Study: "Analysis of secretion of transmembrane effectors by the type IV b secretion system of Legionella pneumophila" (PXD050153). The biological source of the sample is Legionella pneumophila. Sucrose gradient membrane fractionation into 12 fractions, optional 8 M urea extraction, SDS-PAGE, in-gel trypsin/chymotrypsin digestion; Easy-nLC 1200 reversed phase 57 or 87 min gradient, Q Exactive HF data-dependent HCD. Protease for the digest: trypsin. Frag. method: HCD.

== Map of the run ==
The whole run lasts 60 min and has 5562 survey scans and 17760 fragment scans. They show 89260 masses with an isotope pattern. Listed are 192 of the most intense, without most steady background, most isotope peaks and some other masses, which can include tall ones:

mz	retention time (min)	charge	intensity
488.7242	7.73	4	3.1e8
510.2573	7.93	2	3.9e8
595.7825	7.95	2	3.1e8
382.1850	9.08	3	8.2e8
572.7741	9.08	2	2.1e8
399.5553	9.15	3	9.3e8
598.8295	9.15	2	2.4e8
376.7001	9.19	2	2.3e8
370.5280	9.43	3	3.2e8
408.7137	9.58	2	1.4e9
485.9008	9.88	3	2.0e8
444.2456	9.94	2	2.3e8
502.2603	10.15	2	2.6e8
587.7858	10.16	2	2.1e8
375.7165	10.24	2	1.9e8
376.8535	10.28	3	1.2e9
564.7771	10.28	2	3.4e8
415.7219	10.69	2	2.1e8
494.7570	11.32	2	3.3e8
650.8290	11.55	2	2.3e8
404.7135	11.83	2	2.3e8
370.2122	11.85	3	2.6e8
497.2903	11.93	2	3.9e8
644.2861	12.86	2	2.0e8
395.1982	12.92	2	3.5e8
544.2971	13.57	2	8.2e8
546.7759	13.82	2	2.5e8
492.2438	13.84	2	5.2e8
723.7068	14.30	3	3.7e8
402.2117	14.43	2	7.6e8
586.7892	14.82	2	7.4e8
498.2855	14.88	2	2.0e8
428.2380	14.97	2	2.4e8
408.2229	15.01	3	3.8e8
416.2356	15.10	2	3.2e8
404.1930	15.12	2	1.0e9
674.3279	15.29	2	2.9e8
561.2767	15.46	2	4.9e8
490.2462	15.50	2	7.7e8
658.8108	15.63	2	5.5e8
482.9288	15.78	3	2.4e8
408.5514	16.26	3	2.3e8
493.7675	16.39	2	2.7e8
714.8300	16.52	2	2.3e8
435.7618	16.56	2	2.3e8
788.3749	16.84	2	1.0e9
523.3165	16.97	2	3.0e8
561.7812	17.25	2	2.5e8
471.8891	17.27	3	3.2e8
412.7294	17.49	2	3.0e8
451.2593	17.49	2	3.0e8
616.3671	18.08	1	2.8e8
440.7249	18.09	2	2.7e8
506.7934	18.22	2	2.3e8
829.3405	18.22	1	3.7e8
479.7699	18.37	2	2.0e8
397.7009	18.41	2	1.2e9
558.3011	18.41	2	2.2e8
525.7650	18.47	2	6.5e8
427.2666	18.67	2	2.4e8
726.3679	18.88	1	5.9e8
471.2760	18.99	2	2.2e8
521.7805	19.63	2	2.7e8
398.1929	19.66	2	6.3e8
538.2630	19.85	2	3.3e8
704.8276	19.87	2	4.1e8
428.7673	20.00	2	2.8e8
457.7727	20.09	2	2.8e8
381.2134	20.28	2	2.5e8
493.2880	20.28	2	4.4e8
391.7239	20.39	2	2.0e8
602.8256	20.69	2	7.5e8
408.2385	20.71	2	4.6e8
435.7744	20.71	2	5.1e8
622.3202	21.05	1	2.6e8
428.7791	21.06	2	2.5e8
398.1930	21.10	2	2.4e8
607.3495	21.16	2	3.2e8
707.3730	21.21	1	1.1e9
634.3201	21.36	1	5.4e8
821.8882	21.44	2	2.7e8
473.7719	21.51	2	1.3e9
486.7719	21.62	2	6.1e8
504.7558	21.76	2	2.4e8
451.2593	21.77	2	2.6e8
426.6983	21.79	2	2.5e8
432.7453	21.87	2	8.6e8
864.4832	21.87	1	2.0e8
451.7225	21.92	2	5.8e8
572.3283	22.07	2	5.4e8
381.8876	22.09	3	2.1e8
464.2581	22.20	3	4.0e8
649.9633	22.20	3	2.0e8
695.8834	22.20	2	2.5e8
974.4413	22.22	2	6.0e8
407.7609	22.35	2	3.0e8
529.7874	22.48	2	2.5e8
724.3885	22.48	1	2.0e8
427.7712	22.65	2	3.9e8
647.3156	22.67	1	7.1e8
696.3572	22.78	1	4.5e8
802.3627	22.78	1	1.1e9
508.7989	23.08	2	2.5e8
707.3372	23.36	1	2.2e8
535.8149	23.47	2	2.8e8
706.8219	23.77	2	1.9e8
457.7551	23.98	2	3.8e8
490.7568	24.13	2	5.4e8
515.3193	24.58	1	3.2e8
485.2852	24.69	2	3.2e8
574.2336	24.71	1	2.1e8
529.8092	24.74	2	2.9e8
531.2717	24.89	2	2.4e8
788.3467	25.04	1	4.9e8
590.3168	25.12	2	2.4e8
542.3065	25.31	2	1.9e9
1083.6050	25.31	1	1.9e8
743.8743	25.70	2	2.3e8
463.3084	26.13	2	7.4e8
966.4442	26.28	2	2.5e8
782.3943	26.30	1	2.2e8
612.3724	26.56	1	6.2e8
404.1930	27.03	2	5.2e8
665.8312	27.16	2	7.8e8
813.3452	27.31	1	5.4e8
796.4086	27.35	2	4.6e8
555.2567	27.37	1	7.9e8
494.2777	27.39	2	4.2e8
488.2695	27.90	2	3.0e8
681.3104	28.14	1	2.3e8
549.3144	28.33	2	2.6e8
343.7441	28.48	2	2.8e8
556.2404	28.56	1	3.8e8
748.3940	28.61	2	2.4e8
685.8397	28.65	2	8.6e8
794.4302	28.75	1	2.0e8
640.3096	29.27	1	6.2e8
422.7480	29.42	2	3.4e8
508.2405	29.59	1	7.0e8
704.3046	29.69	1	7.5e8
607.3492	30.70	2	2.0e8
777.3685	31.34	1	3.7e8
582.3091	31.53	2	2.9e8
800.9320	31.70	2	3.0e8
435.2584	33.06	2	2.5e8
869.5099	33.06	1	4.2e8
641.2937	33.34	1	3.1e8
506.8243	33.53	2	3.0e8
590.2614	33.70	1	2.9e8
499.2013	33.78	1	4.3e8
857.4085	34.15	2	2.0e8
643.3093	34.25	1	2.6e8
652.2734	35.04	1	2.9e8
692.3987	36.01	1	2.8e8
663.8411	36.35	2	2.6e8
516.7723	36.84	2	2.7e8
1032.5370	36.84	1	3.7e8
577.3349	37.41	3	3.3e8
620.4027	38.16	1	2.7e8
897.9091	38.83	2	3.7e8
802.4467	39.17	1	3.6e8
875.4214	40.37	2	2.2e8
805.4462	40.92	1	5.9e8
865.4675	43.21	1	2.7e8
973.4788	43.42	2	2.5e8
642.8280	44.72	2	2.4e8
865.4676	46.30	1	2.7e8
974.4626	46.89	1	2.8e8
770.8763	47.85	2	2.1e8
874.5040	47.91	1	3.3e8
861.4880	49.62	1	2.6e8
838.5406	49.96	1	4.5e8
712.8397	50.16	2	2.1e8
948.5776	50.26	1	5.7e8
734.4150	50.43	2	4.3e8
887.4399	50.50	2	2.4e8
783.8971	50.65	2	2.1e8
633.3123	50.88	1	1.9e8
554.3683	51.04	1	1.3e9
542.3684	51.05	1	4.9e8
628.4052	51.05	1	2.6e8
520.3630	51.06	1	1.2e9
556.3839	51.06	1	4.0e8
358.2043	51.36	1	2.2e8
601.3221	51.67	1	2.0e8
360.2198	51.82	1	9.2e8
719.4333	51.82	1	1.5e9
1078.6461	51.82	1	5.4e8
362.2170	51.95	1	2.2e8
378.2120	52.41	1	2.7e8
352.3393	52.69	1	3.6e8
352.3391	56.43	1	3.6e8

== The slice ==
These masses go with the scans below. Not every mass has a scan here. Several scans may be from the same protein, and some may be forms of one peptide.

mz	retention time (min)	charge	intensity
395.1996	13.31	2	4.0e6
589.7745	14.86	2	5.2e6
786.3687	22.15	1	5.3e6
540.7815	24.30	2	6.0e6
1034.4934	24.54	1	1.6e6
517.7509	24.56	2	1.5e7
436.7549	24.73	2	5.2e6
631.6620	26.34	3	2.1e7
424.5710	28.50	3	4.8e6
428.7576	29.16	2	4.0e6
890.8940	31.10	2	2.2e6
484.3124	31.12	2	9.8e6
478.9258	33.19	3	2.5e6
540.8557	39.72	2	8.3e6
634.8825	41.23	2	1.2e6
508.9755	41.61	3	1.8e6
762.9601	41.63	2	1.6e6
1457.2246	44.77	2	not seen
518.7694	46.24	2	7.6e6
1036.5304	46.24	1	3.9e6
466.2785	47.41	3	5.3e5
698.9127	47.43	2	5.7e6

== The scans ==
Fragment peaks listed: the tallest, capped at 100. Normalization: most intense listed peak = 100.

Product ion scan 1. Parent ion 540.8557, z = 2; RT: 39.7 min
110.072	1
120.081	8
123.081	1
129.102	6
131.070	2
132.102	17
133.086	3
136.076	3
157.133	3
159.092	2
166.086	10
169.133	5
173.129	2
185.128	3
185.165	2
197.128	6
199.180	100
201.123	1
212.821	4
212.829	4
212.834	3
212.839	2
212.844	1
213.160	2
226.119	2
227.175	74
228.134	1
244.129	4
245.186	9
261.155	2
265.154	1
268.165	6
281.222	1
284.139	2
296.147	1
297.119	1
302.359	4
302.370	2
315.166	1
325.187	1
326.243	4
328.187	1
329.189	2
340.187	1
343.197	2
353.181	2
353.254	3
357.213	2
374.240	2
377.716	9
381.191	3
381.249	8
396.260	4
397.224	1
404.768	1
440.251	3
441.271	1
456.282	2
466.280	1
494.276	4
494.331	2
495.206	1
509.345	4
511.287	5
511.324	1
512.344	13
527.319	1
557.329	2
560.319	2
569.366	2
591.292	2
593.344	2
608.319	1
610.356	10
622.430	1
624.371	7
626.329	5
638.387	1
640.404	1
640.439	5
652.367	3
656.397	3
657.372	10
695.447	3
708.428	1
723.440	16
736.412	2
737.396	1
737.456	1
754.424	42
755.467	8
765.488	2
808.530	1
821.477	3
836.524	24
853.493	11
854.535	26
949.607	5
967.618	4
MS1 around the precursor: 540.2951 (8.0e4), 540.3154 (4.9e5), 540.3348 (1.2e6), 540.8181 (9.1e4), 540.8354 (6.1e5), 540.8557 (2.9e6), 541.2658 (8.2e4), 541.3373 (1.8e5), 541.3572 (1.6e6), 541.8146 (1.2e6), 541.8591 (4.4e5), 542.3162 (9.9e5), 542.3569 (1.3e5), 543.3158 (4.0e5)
Explained peaks:
132.102 → y1 +L
245.186 → y2 +L
512.344 → y5 +PVA
640.439 → y6 +K
755.467 → y7 +D
854.535 → y8 +V
967.618 → y9 +L
227.175 → b2 +LL
326.243 → b3 +V
441.271 → b4 +D
569.366 → b5 +K
765.488 → b7 +PV
836.524 → b8 +A
949.607 → b9 +L
737.456 → y7-18
374.240 → b7-18(2+)
199.180 → a2
808.530 → a8
157.133 → AL-28 internal
169.133 → PV-28 internal
185.128 → AL internal
185.165 → LV-28 internal
197.128 → PV internal
213.160 → LV internal
244.129 → DK internal
268.165 → PVA internal
328.187 → LVD internal
343.197 → VDK internal
381.249 → PVAL internal
396.260 → KPVA internal
440.251 → VDKP internal
456.282 → LVDK internal
Sequences that fit:
1. LLVDKPVALL (0.99)

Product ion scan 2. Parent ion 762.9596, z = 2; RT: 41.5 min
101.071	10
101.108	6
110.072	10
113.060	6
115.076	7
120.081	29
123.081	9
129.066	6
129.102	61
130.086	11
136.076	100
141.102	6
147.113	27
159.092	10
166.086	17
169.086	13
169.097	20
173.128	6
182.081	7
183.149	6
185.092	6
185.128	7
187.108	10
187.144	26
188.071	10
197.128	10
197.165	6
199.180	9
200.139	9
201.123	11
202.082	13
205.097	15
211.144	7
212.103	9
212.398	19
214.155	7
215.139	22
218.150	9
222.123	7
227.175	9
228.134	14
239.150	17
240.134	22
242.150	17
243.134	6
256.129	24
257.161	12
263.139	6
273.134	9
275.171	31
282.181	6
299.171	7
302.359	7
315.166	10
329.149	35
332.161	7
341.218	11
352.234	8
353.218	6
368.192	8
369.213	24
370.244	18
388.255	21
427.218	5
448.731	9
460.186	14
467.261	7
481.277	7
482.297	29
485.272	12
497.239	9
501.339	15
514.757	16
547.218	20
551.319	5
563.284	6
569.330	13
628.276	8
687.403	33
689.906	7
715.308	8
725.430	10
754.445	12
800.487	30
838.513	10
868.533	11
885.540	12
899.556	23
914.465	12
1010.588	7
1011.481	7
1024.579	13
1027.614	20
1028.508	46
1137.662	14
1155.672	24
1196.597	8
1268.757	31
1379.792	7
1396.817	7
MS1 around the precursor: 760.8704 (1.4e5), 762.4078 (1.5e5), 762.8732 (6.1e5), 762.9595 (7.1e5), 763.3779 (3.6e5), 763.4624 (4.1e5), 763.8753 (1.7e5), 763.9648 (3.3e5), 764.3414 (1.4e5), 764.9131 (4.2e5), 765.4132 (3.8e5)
Explained peaks:
147.113 → y1 +K
218.150 → y2 +A
275.171 → y3 +G
388.255 → y4 +L
501.339 → y5 +I
687.403 → y7 +GE
800.487 → y8 +I
899.556 → y9 +V
1027.614 → y10 +Q
1155.672 → y11 +Q
1268.757 → y12 +I
1396.817 → y13 +Q
257.161 → b2 +KQ
370.244 → b3 +I
725.430 → b6 +QQV
838.513 → b7 +I
1024.579 → b9 +GE
1137.662 → b10 +I
569.330 → b10(2+)
689.906 → b13(2+) +LGA
129.102 → y1-18
130.086 → y1-17
200.139 → y2-18
201.123 → y2-17
1010.588 → y10-17
1379.792 → y13-17
239.150 → b2-18
240.134 → b2-17
352.234 → b3-18
353.218 → b3-17
481.277 → b4-17
101.108 → a1
754.445 → p-17(2+)
242.150 → LGA internal
341.218 → QVI internal
101.071 → imm(Q)
Sequences that fit:
1. KQIQQVIGEILGAK (0.99)

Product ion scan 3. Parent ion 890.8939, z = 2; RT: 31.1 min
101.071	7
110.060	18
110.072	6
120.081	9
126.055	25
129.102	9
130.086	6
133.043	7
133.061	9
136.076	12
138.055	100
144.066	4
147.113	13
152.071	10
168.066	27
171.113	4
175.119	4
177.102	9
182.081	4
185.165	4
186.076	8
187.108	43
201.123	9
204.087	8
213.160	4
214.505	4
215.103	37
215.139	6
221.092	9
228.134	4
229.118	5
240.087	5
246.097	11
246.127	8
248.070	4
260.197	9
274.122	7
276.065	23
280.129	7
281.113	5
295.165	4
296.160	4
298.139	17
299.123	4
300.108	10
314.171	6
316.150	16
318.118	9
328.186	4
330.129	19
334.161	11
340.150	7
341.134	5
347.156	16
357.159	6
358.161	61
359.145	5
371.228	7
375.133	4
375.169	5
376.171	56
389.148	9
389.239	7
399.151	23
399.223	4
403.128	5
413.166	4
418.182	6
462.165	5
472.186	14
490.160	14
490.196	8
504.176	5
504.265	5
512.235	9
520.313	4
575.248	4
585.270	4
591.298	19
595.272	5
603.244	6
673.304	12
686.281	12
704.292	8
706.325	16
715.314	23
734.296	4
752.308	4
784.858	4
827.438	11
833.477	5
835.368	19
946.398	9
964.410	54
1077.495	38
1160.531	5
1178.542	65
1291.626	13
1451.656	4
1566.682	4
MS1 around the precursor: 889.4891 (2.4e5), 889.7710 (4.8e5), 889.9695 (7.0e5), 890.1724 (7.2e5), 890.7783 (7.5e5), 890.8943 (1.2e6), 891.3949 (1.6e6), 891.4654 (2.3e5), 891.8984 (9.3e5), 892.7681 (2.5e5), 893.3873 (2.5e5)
Explained peaks:
147.113 → y1 +K
260.197 → y2 +L
389.239 → y3 +E
504.265 → y4 +D
591.298 → y5 +S
706.325 → y6 +D
835.368 → y7 +E
964.410 → y8 +E
1077.495 → y9 +I
1178.542 → y10 +T
1291.626 → y11 +L
1451.656 → y12 +C(cam)
1566.682 → y13 +D
215.103 → b2 +DV
330.129 → b3 +D
490.160 → b4 +C(cam)
603.244 → b5 +L
704.292 → b6 +T
129.102 → y1-18
130.086 → y1-17
371.228 → y3-18
946.398 → y8-18
1160.531 → y10-18
686.281 → b6-18
187.108 → a2
462.165 → a4
575.248 → a5
340.150 → DEL-18 internal
357.159 → C(cam)LT-18 internal
358.161 → DEL internal
375.133 → VDC(cam) internal
375.169 → C(cam)LT internal
389.148 → DC(cam)L internal
490.196 → DC(cam)LT internal
133.043 → imm(C(cam))
Sequences that fit:
1. DVDC(cam)LTIEEDSDELK (0.99)

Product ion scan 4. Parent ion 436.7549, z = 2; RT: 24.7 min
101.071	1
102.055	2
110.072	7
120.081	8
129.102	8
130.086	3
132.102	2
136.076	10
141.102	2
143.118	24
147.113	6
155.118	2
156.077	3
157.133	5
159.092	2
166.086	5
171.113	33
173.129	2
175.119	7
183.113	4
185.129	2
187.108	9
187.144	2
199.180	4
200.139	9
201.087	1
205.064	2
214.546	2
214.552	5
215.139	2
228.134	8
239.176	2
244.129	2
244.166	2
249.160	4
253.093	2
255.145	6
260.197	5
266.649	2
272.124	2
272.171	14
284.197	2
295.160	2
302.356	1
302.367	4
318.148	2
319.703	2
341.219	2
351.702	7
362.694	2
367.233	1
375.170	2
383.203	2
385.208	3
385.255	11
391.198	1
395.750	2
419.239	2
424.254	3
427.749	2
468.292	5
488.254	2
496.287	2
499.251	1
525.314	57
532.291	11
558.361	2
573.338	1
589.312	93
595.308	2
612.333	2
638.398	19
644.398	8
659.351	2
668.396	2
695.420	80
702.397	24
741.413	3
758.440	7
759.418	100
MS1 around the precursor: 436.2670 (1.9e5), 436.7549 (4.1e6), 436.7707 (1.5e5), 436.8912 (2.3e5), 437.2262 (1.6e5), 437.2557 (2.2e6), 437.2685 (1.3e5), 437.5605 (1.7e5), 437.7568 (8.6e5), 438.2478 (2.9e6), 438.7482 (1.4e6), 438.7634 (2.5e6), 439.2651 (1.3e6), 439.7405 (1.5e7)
Explained peaks:
175.119 → y1 +R
272.171 → y2 +P
385.255 → y3 +L
532.291 → y4 +M(ox)
266.649 → y4(2+)
589.312 → y5 +G
295.160 → y5(2+)
702.397 → y6 +I
351.702 → y6(2+)
759.418 → y7 +G
171.113 → b2 +IG
284.197 → b3 +I
341.219 → b4 +G
488.254 → b5 +M(ox)
255.145 → y2-17
468.292 → y4-64
525.314 → y5-64
638.398 → y6-64
319.703 → y6-64(2+)
695.420 → y7-64
424.254 → b5-64
143.118 → a2
427.749 → p-18(2+)
205.064 → GM(ox) internal
228.134 → GIG internal
318.148 → IGM(ox) internal
375.170 → GIGM(ox) internal
Sequences that fit:
1. IGIGM(ox)LPR (0.99)

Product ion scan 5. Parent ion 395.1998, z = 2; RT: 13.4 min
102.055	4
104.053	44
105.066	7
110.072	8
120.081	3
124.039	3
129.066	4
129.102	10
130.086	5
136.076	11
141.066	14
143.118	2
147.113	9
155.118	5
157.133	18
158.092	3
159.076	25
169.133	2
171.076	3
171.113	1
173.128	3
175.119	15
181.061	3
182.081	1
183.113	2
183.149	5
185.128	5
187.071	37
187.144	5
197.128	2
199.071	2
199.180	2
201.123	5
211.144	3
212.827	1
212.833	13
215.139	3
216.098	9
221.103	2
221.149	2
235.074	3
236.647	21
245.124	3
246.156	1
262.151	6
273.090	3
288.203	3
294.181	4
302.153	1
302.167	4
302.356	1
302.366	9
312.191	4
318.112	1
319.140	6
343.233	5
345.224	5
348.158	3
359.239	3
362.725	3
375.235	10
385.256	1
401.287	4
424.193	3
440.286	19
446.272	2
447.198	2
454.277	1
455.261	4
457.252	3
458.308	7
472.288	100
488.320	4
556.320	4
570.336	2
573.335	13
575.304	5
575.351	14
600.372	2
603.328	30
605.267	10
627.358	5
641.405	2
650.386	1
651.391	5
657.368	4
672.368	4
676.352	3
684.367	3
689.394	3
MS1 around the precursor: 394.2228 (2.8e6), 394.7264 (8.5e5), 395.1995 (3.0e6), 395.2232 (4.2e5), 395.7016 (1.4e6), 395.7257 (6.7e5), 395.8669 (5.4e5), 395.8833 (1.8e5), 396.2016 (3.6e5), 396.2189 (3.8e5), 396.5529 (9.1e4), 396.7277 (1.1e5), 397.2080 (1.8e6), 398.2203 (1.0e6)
Explained peaks:
175.119 → y1 +R
262.151 → y2 +S
375.235 → y3 +I
472.288 → y4 +P
236.647 → y4(2+)
603.328 → y5 +M
302.167 → y5(2+)
187.071 → b2 +GE
318.112 → b3 +M
158.092 → y1-17
245.124 → y2-17
454.277 → y4-18
455.261 → y4-17
159.076 → a2
173.128 → IS-28 internal
183.113 → IS-18 internal
183.149 → PI-28 internal
201.123 → IS internal
211.144 → PI internal
102.055 → imm(E)
104.053 → imm(M)
Sequences that fit:
1. GEMPISR (0.95)

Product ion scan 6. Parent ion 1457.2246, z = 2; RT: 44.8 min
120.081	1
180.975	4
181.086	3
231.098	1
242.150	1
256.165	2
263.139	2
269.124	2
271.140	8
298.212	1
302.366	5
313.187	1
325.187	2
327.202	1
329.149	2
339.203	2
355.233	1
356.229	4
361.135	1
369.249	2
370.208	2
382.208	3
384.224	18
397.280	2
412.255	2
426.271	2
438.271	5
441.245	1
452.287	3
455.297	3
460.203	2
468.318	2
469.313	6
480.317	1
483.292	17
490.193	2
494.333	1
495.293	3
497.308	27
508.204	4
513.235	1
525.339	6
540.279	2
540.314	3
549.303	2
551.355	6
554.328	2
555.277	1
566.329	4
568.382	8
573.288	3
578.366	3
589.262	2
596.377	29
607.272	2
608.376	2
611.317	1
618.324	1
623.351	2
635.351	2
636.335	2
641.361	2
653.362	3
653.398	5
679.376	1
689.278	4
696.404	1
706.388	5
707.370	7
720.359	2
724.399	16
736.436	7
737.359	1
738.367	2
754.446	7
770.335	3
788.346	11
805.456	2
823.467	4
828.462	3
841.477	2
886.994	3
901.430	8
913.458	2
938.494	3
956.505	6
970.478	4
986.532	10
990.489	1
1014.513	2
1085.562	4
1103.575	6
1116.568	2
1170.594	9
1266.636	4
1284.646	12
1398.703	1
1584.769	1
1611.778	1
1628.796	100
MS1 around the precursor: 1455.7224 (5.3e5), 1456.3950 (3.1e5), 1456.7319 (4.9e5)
Explained peaks: no assignments
Sequences that fit: no confident match

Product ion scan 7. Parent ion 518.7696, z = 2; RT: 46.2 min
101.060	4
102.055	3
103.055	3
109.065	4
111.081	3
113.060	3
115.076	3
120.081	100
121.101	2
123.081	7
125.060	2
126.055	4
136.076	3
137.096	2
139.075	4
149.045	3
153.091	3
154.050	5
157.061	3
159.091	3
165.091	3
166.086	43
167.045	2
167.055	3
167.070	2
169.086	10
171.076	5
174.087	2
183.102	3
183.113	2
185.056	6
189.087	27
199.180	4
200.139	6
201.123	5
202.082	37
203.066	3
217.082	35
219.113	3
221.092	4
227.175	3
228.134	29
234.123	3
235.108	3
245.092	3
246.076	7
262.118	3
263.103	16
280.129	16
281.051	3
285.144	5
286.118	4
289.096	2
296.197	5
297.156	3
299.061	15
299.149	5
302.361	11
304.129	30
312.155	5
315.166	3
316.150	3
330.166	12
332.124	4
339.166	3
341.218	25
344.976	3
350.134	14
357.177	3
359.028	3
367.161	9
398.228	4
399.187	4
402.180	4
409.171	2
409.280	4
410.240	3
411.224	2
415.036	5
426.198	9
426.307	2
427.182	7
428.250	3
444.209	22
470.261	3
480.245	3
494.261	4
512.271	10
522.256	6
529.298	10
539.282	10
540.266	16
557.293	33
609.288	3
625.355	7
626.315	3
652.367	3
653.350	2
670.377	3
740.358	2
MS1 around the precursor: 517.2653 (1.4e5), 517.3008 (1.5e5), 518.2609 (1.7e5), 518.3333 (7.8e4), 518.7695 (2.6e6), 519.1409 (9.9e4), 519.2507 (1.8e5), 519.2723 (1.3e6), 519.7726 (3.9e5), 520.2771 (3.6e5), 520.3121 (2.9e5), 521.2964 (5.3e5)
Explained peaks:
166.086 → y1 +F
280.129 → y2 +N
367.161 → y3 +S
480.245 → y4 +I
217.082 → b2 +SE
330.166 → b3 +L
444.209 → b4 +N
557.293 → b5 +L
670.377 → b6 +I
262.118 → y2-18
263.103 → y2-17
350.134 → y3-17
312.155 → b3-18
426.198 → b4-18
427.182 → b4-17
539.282 → b5-18
540.266 → b5-17
652.367 → b6-18
653.350 → b6-17
189.087 → a2
529.298 → a5
174.087 → SN-28 internal
183.113 → IS-18 internal
199.180 → LI-28 internal
200.139 → LN-28 internal
201.123 → IS internal
202.082 → SN internal
227.175 → LI internal
228.134 → LN internal
297.156 → ISN-18 internal
315.166 → ISN internal
339.166 → ELN-18 internal
341.218 → LNL internal
357.177 → ELN internal
428.250 → NLIS internal
470.261 → ELNL internal
102.055 → imm(E)
120.081 → imm(F)
Sequences that fit:
1. SELNLISNF (0.99)

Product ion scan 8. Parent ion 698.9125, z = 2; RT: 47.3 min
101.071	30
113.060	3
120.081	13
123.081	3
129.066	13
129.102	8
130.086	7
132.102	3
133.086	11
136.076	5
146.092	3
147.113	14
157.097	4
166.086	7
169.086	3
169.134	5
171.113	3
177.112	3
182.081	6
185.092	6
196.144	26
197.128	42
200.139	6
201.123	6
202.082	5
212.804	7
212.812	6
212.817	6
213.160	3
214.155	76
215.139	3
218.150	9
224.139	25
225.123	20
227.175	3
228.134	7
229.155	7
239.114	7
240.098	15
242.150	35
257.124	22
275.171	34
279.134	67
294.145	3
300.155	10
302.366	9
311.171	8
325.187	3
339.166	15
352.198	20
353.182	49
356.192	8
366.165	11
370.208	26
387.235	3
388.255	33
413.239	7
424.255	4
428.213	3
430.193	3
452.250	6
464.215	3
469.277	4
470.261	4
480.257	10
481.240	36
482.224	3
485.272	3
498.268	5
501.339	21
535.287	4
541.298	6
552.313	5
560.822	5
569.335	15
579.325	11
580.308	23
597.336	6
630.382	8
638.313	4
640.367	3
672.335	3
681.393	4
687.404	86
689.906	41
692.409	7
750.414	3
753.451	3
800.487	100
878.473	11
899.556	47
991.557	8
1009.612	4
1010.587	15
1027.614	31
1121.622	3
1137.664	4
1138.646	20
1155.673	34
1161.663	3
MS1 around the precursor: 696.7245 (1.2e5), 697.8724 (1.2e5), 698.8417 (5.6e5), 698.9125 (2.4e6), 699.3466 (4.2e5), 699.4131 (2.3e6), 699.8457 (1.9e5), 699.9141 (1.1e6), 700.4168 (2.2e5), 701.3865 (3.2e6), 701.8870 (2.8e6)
Compared with scan 2, this peptide measures about 128.09 Da lighter. Shared peaks include that scan's y3, y4, y5, y7, y8, y9, y10 and y11. Moved by the same mass: scan 2's b3 to 242.150 (b2 here), b6 to 597.336 (b5 here).
Explained peaks:
147.113 → y1 +K
218.150 → y2 +A
275.171 → y3 +G
388.255 → y4 +L
501.339 → y5 +I
630.382 → y6 +E
687.404 → y7 +G
800.487 → y8 +I
899.556 → y9 +V
1027.614 → y10 +Q
1155.673 → y11 +Q
242.150 → b2 +QI
370.208 → b3 +Q
498.268 → b4 +Q
597.336 → b5 +V
129.102 → y1-18
130.086 → y1-17
200.139 → y2-18
201.123 → y2-17
1009.612 → y10-18
1010.587 → y10-17
1137.664 → y11-18
1138.646 → y11-17
569.335 → y11-18(2+)
224.139 → b2-18
225.123 → b2-17
352.198 → b3-18
353.182 → b3-17
480.257 → b4-18
481.240 → b4-17
579.325 → b5-18
580.308 → b5-17
692.409 → b6-18
750.414 → b7-17
878.473 → b8-18
991.557 → b9-18
1161.663 → b11-18
101.071 → a1
214.155 → a2
689.906 → p-18(2+)
129.066 → GA internal
171.113 → IG internal
213.160 → VI internal
227.175 → IL internal
228.134 → QV internal
257.124 → QQ internal
300.155 → IGE internal
356.192 → QQV internal
413.239 → IGEI internal
469.277 → IQQV internal
Sequences that fit:
1. QIQQVIGEILGAK (0.99)

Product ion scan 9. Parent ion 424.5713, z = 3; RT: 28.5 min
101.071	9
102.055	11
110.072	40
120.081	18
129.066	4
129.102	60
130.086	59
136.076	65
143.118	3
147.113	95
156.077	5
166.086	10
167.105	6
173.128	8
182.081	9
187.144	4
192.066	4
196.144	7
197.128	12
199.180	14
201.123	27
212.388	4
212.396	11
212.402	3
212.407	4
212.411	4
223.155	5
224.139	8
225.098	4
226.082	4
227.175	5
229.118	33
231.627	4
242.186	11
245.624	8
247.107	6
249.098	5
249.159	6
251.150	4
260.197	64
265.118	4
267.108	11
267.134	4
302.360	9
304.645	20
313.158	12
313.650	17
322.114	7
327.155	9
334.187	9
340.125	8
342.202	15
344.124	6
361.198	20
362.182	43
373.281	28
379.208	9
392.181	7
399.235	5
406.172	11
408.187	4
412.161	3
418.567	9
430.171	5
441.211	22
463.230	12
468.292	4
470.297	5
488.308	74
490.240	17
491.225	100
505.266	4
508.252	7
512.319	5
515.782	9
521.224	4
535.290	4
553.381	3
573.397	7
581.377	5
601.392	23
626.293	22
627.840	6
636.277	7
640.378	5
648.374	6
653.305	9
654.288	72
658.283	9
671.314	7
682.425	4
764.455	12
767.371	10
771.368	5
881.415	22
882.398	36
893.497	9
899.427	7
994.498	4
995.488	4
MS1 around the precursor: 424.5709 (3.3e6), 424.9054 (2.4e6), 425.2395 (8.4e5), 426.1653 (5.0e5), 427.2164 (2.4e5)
Explained peaks:
147.113 → y1 +K
260.197 → y2 +I
373.281 → y3 +I
187.144 → y3(2+)
488.308 → y4 +D
601.392 → y5 +L
764.455 → y6 +Y
893.497 → y7 +E
515.782 → y8(2+) +H
379.208 → b3 +QIH
508.252 → b4 +E
671.314 → b5 +Y
899.427 → b7 +LD
129.102 → y1-18
130.086 → y1-17
242.186 → y2-18
470.297 → y4-18
224.139 → b2-18
361.198 → b3-18
362.182 → b3-17
490.240 → b4-18
491.225 → b4-17
245.624 → b4-18(2+)
653.305 → b5-18
654.288 → b5-17
327.155 → b5-18(2+)
767.371 → b6-17
881.415 → b7-18
882.398 → b7-17
441.211 → b7-18(2+)
994.498 → b8-18
995.488 → b8-17
101.071 → a1
418.567 → p-18(3+)
199.180 → II-28 internal
201.123 → LD-28 internal
223.155 → IH-28 internal
227.175 → II internal
229.118 → LD internal
249.098 → HE-18 internal
251.150 → IH internal
267.108 → HE internal
342.202 → LDI internal
392.181 → YLD internal
412.161 → HEY-18 internal
430.171 → HEY internal
505.266 → YLDI internal
521.224 → EYLD internal
102.055 → imm(E)
110.072 → imm(H)
136.076 → imm(Y)
Sequences that fit:
1. QIHEYLDIIK (0.99)

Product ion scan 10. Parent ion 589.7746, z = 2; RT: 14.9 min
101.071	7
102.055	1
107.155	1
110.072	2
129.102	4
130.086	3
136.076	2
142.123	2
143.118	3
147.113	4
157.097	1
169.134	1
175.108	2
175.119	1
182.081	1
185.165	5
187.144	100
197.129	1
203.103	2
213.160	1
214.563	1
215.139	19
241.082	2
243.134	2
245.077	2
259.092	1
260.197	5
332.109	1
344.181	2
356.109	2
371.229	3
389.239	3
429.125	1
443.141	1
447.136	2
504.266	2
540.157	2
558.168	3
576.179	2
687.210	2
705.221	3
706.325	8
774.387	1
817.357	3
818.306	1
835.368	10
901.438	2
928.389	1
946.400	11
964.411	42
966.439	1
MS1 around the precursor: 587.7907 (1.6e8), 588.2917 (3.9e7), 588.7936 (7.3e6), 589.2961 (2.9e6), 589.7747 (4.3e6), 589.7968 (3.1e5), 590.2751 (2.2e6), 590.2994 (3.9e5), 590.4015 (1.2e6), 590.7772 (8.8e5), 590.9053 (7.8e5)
Against scan 3, the neutral mass is about 602.24 Da lighter. The peaks in common include that scan's y1, y2, y3, y4, y6, y7 and y8.
Explained peaks:
147.113 → y1 +K
260.197 → y2 +L
389.239 → y3 +E
504.266 → y4 +D
706.325 → y6 +DS
835.368 → y7 +E
964.411 → y8 +E
215.139 → b2 +TI
344.181 → b3 +E
129.102 → y1-18
130.086 → y1-17
371.229 → y3-18
817.357 → y7-18
946.400 → y8-18
197.129 → b2-18
187.144 → a2
241.082 → EE-18 internal
243.134 → IE internal
245.077 → ED internal
259.092 → EE internal
332.109 → EDS internal
447.136 → EDSD internal
102.055 → imm(E)
Sequences that fit:
1. TIEEDSDELK (0.99)

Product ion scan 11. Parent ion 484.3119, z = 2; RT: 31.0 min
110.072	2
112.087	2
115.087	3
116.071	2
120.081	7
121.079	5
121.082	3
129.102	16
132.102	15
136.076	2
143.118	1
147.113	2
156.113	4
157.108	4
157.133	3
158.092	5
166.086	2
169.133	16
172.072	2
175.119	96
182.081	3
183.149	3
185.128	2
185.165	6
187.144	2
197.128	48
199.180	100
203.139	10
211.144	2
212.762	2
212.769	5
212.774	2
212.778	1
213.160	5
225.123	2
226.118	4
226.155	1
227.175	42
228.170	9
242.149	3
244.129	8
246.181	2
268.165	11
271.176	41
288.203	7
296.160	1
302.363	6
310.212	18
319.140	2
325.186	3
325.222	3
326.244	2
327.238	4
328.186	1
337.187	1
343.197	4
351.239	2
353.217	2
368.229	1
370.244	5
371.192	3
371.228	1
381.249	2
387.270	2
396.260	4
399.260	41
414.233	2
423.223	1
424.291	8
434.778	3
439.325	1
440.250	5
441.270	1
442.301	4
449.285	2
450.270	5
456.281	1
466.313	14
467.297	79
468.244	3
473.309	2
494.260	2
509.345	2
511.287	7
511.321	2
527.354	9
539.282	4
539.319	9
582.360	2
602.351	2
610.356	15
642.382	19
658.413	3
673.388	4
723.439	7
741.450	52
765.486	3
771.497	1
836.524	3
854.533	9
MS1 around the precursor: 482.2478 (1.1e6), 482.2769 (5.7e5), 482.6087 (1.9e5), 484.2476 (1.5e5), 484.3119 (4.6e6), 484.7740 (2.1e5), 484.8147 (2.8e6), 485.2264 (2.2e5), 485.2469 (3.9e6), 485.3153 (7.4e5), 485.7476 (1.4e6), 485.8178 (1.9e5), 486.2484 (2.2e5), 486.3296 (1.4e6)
Relative to scan 1, this peptide measures about 113.09 Da lighter. Recurring here: scan 1's b2, b3, b4, b7, b8 and y1. Shifted by that mass: that scan's y5 to 399.260 (y4 here), y6 to 527.354 (y5 here), y7 to 642.382 (y6 here), y8 to 741.450 (y7 here), y9 to 854.533 (y8 here).
Explained peaks:
132.102 → y1 +L
203.139 → y2 +A
399.260 → y4 +PV
527.354 → y5 +K
642.382 → y6 +D
741.450 → y7 +V
371.228 → y7(2+)
854.533 → y8 +L
227.175 → b2 +LL
326.244 → b3 +V
441.270 → b4 +D
765.486 → b7 +KPV
836.524 → b8 +A
185.128 → y2-18
381.249 → y4-18
723.439 → y7-18
199.180 → a2
268.165 → PVA internal
325.222 → KPV internal
328.186 → LVD internal
343.197 → VDK internal
396.260 → KPVA internal
440.250 → VDKP internal
456.281 → LVDK internal
Sequences that fit:
1. LLVDKPVAL (0.99)

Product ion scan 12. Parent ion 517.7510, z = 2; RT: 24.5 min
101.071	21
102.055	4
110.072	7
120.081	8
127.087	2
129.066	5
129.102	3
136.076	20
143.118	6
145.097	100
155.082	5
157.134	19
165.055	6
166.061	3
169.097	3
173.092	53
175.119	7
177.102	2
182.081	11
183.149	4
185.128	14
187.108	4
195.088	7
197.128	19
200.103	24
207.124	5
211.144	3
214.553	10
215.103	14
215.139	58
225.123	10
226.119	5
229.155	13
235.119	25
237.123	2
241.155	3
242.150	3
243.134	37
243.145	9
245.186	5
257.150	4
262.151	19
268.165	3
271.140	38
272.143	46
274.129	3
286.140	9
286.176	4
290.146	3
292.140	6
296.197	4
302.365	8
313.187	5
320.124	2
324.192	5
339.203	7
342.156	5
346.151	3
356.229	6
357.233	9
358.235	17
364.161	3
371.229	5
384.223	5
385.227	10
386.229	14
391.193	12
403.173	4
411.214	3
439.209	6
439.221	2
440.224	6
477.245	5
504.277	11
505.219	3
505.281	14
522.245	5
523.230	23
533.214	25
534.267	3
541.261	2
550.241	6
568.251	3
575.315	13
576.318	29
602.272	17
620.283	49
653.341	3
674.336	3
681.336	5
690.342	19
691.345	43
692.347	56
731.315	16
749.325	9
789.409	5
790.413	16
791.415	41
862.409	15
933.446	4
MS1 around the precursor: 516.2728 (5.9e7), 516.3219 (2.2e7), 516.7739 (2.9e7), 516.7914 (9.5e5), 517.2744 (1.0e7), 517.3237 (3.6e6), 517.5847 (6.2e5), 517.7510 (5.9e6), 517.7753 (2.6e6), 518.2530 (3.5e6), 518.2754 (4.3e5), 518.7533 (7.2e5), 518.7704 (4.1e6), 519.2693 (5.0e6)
Explained peaks:
182.081 → y1 +Y
523.230 → y4 +HGF
620.283 → y5 +P
749.325 → y6 +E
862.409 → y7 +I
933.446 → y8 +A
173.092 → b2 +TA
286.176 → b3 +I
505.219 → y4-18
731.315 → y6-18
155.082 → b2-18
268.165 → b3-18
145.097 → a2
292.140 → PHG internal
342.156 → HGF internal
346.151 → EPH-18 internal
364.161 → EPH internal
439.209 → PHGF internal
477.245 → IEPH internal
102.055 → imm(E)
110.072 → imm(H)
120.081 → imm(F)
136.076 → imm(Y)
Sequences that fit:
1. TAIEPHGFY (0.99)

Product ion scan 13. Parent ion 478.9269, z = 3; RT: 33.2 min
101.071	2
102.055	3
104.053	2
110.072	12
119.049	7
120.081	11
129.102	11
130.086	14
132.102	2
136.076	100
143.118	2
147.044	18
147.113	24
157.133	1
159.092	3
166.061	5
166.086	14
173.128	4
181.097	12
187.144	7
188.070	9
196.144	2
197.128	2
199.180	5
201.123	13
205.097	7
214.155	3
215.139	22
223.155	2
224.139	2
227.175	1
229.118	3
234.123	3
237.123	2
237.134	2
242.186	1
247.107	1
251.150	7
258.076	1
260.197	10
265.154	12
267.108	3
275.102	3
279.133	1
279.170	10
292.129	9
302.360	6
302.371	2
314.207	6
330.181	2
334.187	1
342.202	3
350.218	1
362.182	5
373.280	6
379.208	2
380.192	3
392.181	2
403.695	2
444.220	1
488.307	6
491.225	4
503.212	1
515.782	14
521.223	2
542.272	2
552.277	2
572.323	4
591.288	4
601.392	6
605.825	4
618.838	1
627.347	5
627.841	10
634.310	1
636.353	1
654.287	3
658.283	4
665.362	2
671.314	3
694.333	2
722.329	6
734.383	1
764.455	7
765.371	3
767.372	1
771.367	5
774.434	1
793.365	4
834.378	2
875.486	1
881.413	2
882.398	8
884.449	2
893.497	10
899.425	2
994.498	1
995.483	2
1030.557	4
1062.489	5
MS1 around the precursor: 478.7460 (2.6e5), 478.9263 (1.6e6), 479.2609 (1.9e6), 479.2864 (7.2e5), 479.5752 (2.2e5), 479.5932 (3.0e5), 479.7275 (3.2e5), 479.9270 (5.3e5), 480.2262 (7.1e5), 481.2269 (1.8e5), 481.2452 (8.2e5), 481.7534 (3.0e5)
Compared with scan 9, the neutral mass is about 163.07 Da heavier. Recurring here: that scan's y2, y3, y3(2+), y4, y5, y6, y7 and y8(2+). Shifted by that mass: that scan's b3 to 542.272 (b4 here), b4 to 671.314 (b5 here), b5 to 834.378 (b6 here), b7 to 1062.489 (b8 here).
Explained peaks:
147.113 → y1 +K
260.197 → y2 +I
373.280 → y3 +I
187.144 → y3(2+)
488.307 → y4 +D
601.392 → y5 +L
764.455 → y6 +Y
893.497 → y7 +E
1030.557 → y8 +H
515.782 → y8(2+)
572.323 → y9(2+) +I
636.353 → y10(2+) +Q
292.129 → b2 +YQ
542.272 → b4 +IH
671.314 → b5 +E
834.378 → b6 +Y
1062.489 → b8 +LD
129.102 → y1-18
130.086 → y1-17
242.186 → y2-18
875.486 → y7-18
627.347 → y10-18(2+)
627.841 → y10-17(2+)
275.102 → b2-17
654.287 → b5-17
199.180 → II-28 internal
201.123 → LD-28 internal
223.155 → IH-28 internal
227.175 → II internal
229.118 → LD internal
251.150 → IH internal
267.108 → HE internal
342.202 → LDI internal
362.182 → IHE-18 internal
379.208 → QIH internal
380.192 → IHE internal
392.181 → YLD internal
521.223 → EYLD internal
101.071 → imm(Q)
102.055 → imm(E)
110.072 → imm(H)
136.076 → imm(Y)
Sequences that fit:
1. YQIHEYLDIIK (0.99)

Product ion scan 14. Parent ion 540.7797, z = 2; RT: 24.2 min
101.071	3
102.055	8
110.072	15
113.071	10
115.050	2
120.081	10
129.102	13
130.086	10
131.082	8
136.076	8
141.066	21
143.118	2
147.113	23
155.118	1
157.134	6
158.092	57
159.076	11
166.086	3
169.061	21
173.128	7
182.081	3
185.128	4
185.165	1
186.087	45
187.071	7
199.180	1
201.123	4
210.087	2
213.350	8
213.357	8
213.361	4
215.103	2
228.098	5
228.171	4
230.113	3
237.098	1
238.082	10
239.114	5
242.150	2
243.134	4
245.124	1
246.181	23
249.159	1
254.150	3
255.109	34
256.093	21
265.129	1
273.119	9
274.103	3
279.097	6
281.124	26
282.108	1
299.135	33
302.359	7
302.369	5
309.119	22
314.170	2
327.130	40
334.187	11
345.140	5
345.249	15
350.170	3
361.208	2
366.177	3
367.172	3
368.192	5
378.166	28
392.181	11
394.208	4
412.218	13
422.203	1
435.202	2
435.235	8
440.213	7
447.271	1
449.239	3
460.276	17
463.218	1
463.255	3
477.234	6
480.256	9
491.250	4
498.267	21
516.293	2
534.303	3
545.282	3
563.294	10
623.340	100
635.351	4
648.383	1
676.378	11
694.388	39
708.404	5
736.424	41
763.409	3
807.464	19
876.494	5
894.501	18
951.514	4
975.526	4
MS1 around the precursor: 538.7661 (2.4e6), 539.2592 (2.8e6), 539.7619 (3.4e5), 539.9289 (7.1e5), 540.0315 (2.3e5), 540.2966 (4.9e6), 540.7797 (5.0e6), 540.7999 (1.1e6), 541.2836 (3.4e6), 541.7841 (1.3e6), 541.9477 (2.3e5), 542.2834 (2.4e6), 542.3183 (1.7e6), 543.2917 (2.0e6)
Explained peaks:
147.113 → y1 +K
246.181 → y2 +V
345.249 → y3 +V
460.276 → y4 +D
623.340 → y5 +Y
736.424 → y6 +I
807.464 → y7 +A
894.501 → y8 +S
951.514 → y9 +G
187.071 → b2 +EG
274.103 → b3 +S
345.140 → b4 +A
129.102 → y1-18
130.086 → y1-17
228.171 → y2-18
169.061 → b2-18
256.093 → b3-18
327.130 → b4-18
440.213 → b5-18
102.055 → a1
159.076 → a2
314.170 → DVV internal
378.166 → YDV internal
392.181 → IYD internal
463.218 → AIYD internal
477.234 → YDVV internal
491.250 → IYDV internal
136.076 → imm(Y)
Sequences that fit:
1. EGSAIYDVVK (0.90)

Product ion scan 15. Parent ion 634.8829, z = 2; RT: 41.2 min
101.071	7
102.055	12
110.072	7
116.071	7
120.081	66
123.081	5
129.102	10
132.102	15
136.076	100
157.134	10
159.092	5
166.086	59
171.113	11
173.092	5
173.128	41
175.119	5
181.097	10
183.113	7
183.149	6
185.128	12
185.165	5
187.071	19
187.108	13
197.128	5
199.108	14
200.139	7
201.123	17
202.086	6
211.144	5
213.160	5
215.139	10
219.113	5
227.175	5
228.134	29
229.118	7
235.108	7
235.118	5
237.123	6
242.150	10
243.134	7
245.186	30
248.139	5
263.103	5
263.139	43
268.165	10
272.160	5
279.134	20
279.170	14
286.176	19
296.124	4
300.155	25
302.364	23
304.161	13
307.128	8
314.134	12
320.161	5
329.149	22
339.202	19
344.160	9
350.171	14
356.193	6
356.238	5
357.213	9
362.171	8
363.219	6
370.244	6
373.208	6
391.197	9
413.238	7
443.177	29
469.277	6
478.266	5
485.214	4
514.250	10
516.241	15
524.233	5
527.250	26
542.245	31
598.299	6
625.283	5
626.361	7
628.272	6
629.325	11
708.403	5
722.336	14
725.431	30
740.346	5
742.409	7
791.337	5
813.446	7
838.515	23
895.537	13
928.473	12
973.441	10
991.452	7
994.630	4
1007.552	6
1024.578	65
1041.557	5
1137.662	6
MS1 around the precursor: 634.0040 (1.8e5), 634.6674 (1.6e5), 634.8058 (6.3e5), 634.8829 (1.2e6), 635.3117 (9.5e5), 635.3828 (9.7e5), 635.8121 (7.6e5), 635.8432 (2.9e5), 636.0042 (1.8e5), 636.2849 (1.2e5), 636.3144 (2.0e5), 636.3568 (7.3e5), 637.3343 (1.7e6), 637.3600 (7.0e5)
Relative to scan 2, the neutral mass is about 256.15 Da lighter. Recurring here: that scan's b3, b6, b7, b9 and b10. Shifted by that mass: that scan's y4 to 132.102 (y1 here), y5 to 245.186 (y2 here).
Explained peaks:
132.102 → y1 +L
245.186 → y2 +I
370.244 → b3 +KQI
626.361 → b5 +QQ
725.431 → b6 +V
363.219 → b6(2+)
838.515 → b7 +I
895.537 → b8 +G
1024.578 → b9 +E
1137.662 → b10 +I
227.175 → y2-18
413.238 → y4-18
708.403 → b6-17
1007.552 → b9-17
101.071 → imm(Q)
102.055 → imm(E)
Sequences that fit:
1. KQIQQVIGEIL (0.99)

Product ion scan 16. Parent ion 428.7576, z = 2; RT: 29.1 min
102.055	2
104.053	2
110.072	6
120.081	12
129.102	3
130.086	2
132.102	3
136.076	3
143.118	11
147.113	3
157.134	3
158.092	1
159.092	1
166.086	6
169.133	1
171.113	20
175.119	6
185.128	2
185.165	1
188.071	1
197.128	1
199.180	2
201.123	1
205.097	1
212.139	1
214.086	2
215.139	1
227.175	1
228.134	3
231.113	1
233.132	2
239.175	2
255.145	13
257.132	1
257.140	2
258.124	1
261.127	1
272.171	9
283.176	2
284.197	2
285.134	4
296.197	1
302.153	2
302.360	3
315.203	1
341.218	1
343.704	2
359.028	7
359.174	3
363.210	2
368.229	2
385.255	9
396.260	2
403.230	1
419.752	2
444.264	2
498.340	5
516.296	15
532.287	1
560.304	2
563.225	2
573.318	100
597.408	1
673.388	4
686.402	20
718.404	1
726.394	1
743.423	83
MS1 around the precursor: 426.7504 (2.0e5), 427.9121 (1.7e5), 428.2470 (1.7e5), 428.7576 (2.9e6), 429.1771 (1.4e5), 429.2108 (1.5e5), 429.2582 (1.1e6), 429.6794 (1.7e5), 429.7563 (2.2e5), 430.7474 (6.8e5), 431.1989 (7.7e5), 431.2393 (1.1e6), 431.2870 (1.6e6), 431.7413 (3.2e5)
Relative to scan 4, the neutral mass is about 15.99 Da lighter. Recurring here: scan 4's b2, b3, b4, y1, y2 and y3. Shifted by that mass, divided by the ion's charge: scan 4's y4 to 516.296, y5 to 573.318, y6 to 686.402, y6(2+) to 343.704, y7 to 743.423.
Explained peaks:
175.119 → y1 +R
272.171 → y2 +P
385.255 → y3 +L
516.296 → y4 +M
573.318 → y5 +G
686.402 → y6 +I
343.704 → y6(2+)
743.423 → y7 +G
171.113 → b2 +IG
284.197 → b3 +I
341.218 → b4 +G
158.092 → y1-17
255.145 → y2-17
368.229 → y3-17
726.394 → y7-17
143.118 → a2
419.752 → p-18(2+)
228.134 → GIG internal
302.153 → IGM internal
359.174 → GIGM internal
104.053 → imm(M)
Sequences that fit:
1. IGIGMLPR (0.99)

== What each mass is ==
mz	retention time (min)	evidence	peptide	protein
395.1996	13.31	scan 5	GEMPISR	RMD1 family protein (A0A130UMG6)
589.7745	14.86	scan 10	TIEEDSDELK	RMD1 family protein (A0A130UMG6)
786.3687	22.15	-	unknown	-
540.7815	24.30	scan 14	EGSAIYDVVK	Cation:proton antiporter (A0AAN5KPD1)
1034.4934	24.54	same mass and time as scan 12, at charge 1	TAIEPHGFY	RMD1 family protein (A0A130UMG6)
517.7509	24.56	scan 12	TAIEPHGFY	RMD1 family protein (A0A130UMG6)
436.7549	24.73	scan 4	IGIGM(ox)LPR	Cation:proton antiporter (A0AAN5KPD1)
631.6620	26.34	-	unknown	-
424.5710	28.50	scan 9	QIHEYLDIIK	RMD1 family protein (A0A130UMG6)
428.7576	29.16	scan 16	IGIGMLPR	Cation:proton antiporter (A0AAN5KPD1)
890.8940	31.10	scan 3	DVDC(cam)LTIEEDSDELK	RMD1 family protein (A0A130UMG6)
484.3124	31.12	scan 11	LLVDKPVAL	RMD1 family protein (A0A130UMG6)
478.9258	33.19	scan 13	YQIHEYLDIIK	RMD1 family protein (A0A130UMG6)
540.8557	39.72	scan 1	LLVDKPVALL	RMD1 family protein (A0A130UMG6)
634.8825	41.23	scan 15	KQIQQVIGEIL	RMD1 family protein (A0A130UMG6)
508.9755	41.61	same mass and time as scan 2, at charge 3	KQIQQVIGEILGAK	RMD1 family protein (A0A130UMG6)
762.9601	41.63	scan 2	KQIQQVIGEILGAK	RMD1 family protein (A0A130UMG6)
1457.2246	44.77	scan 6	unknown	-
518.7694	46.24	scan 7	SELNLISNF	RMD1 family protein (A0A130UMG6)
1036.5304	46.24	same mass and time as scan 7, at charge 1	SELNLISNF	RMD1 family protein (A0A130UMG6)
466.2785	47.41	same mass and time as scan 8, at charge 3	QIQQVIGEILGAK	RMD1 family protein (A0A130UMG6)
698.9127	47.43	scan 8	QIQQVIGEILGAK	RMD1 family protein (A0A130UMG6)

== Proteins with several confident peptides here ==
- Scans 1, 2, 3, 5, 7, 8, 9, 10, 11, 12, 13 and 15: 12 peptides of RMD1 family protein (JBJ86_11700, A0A130UMG6). These scans cover residues 65-85, 98-121 and 159-188 of its 268 residues.
- Scans 4, 14 and 16: 2 peptides of Cation:proton antiporter (I8Y58_000586, A0AAN5KPD1). These scans cover residues 86-95 and 419-426 of its 479 residues.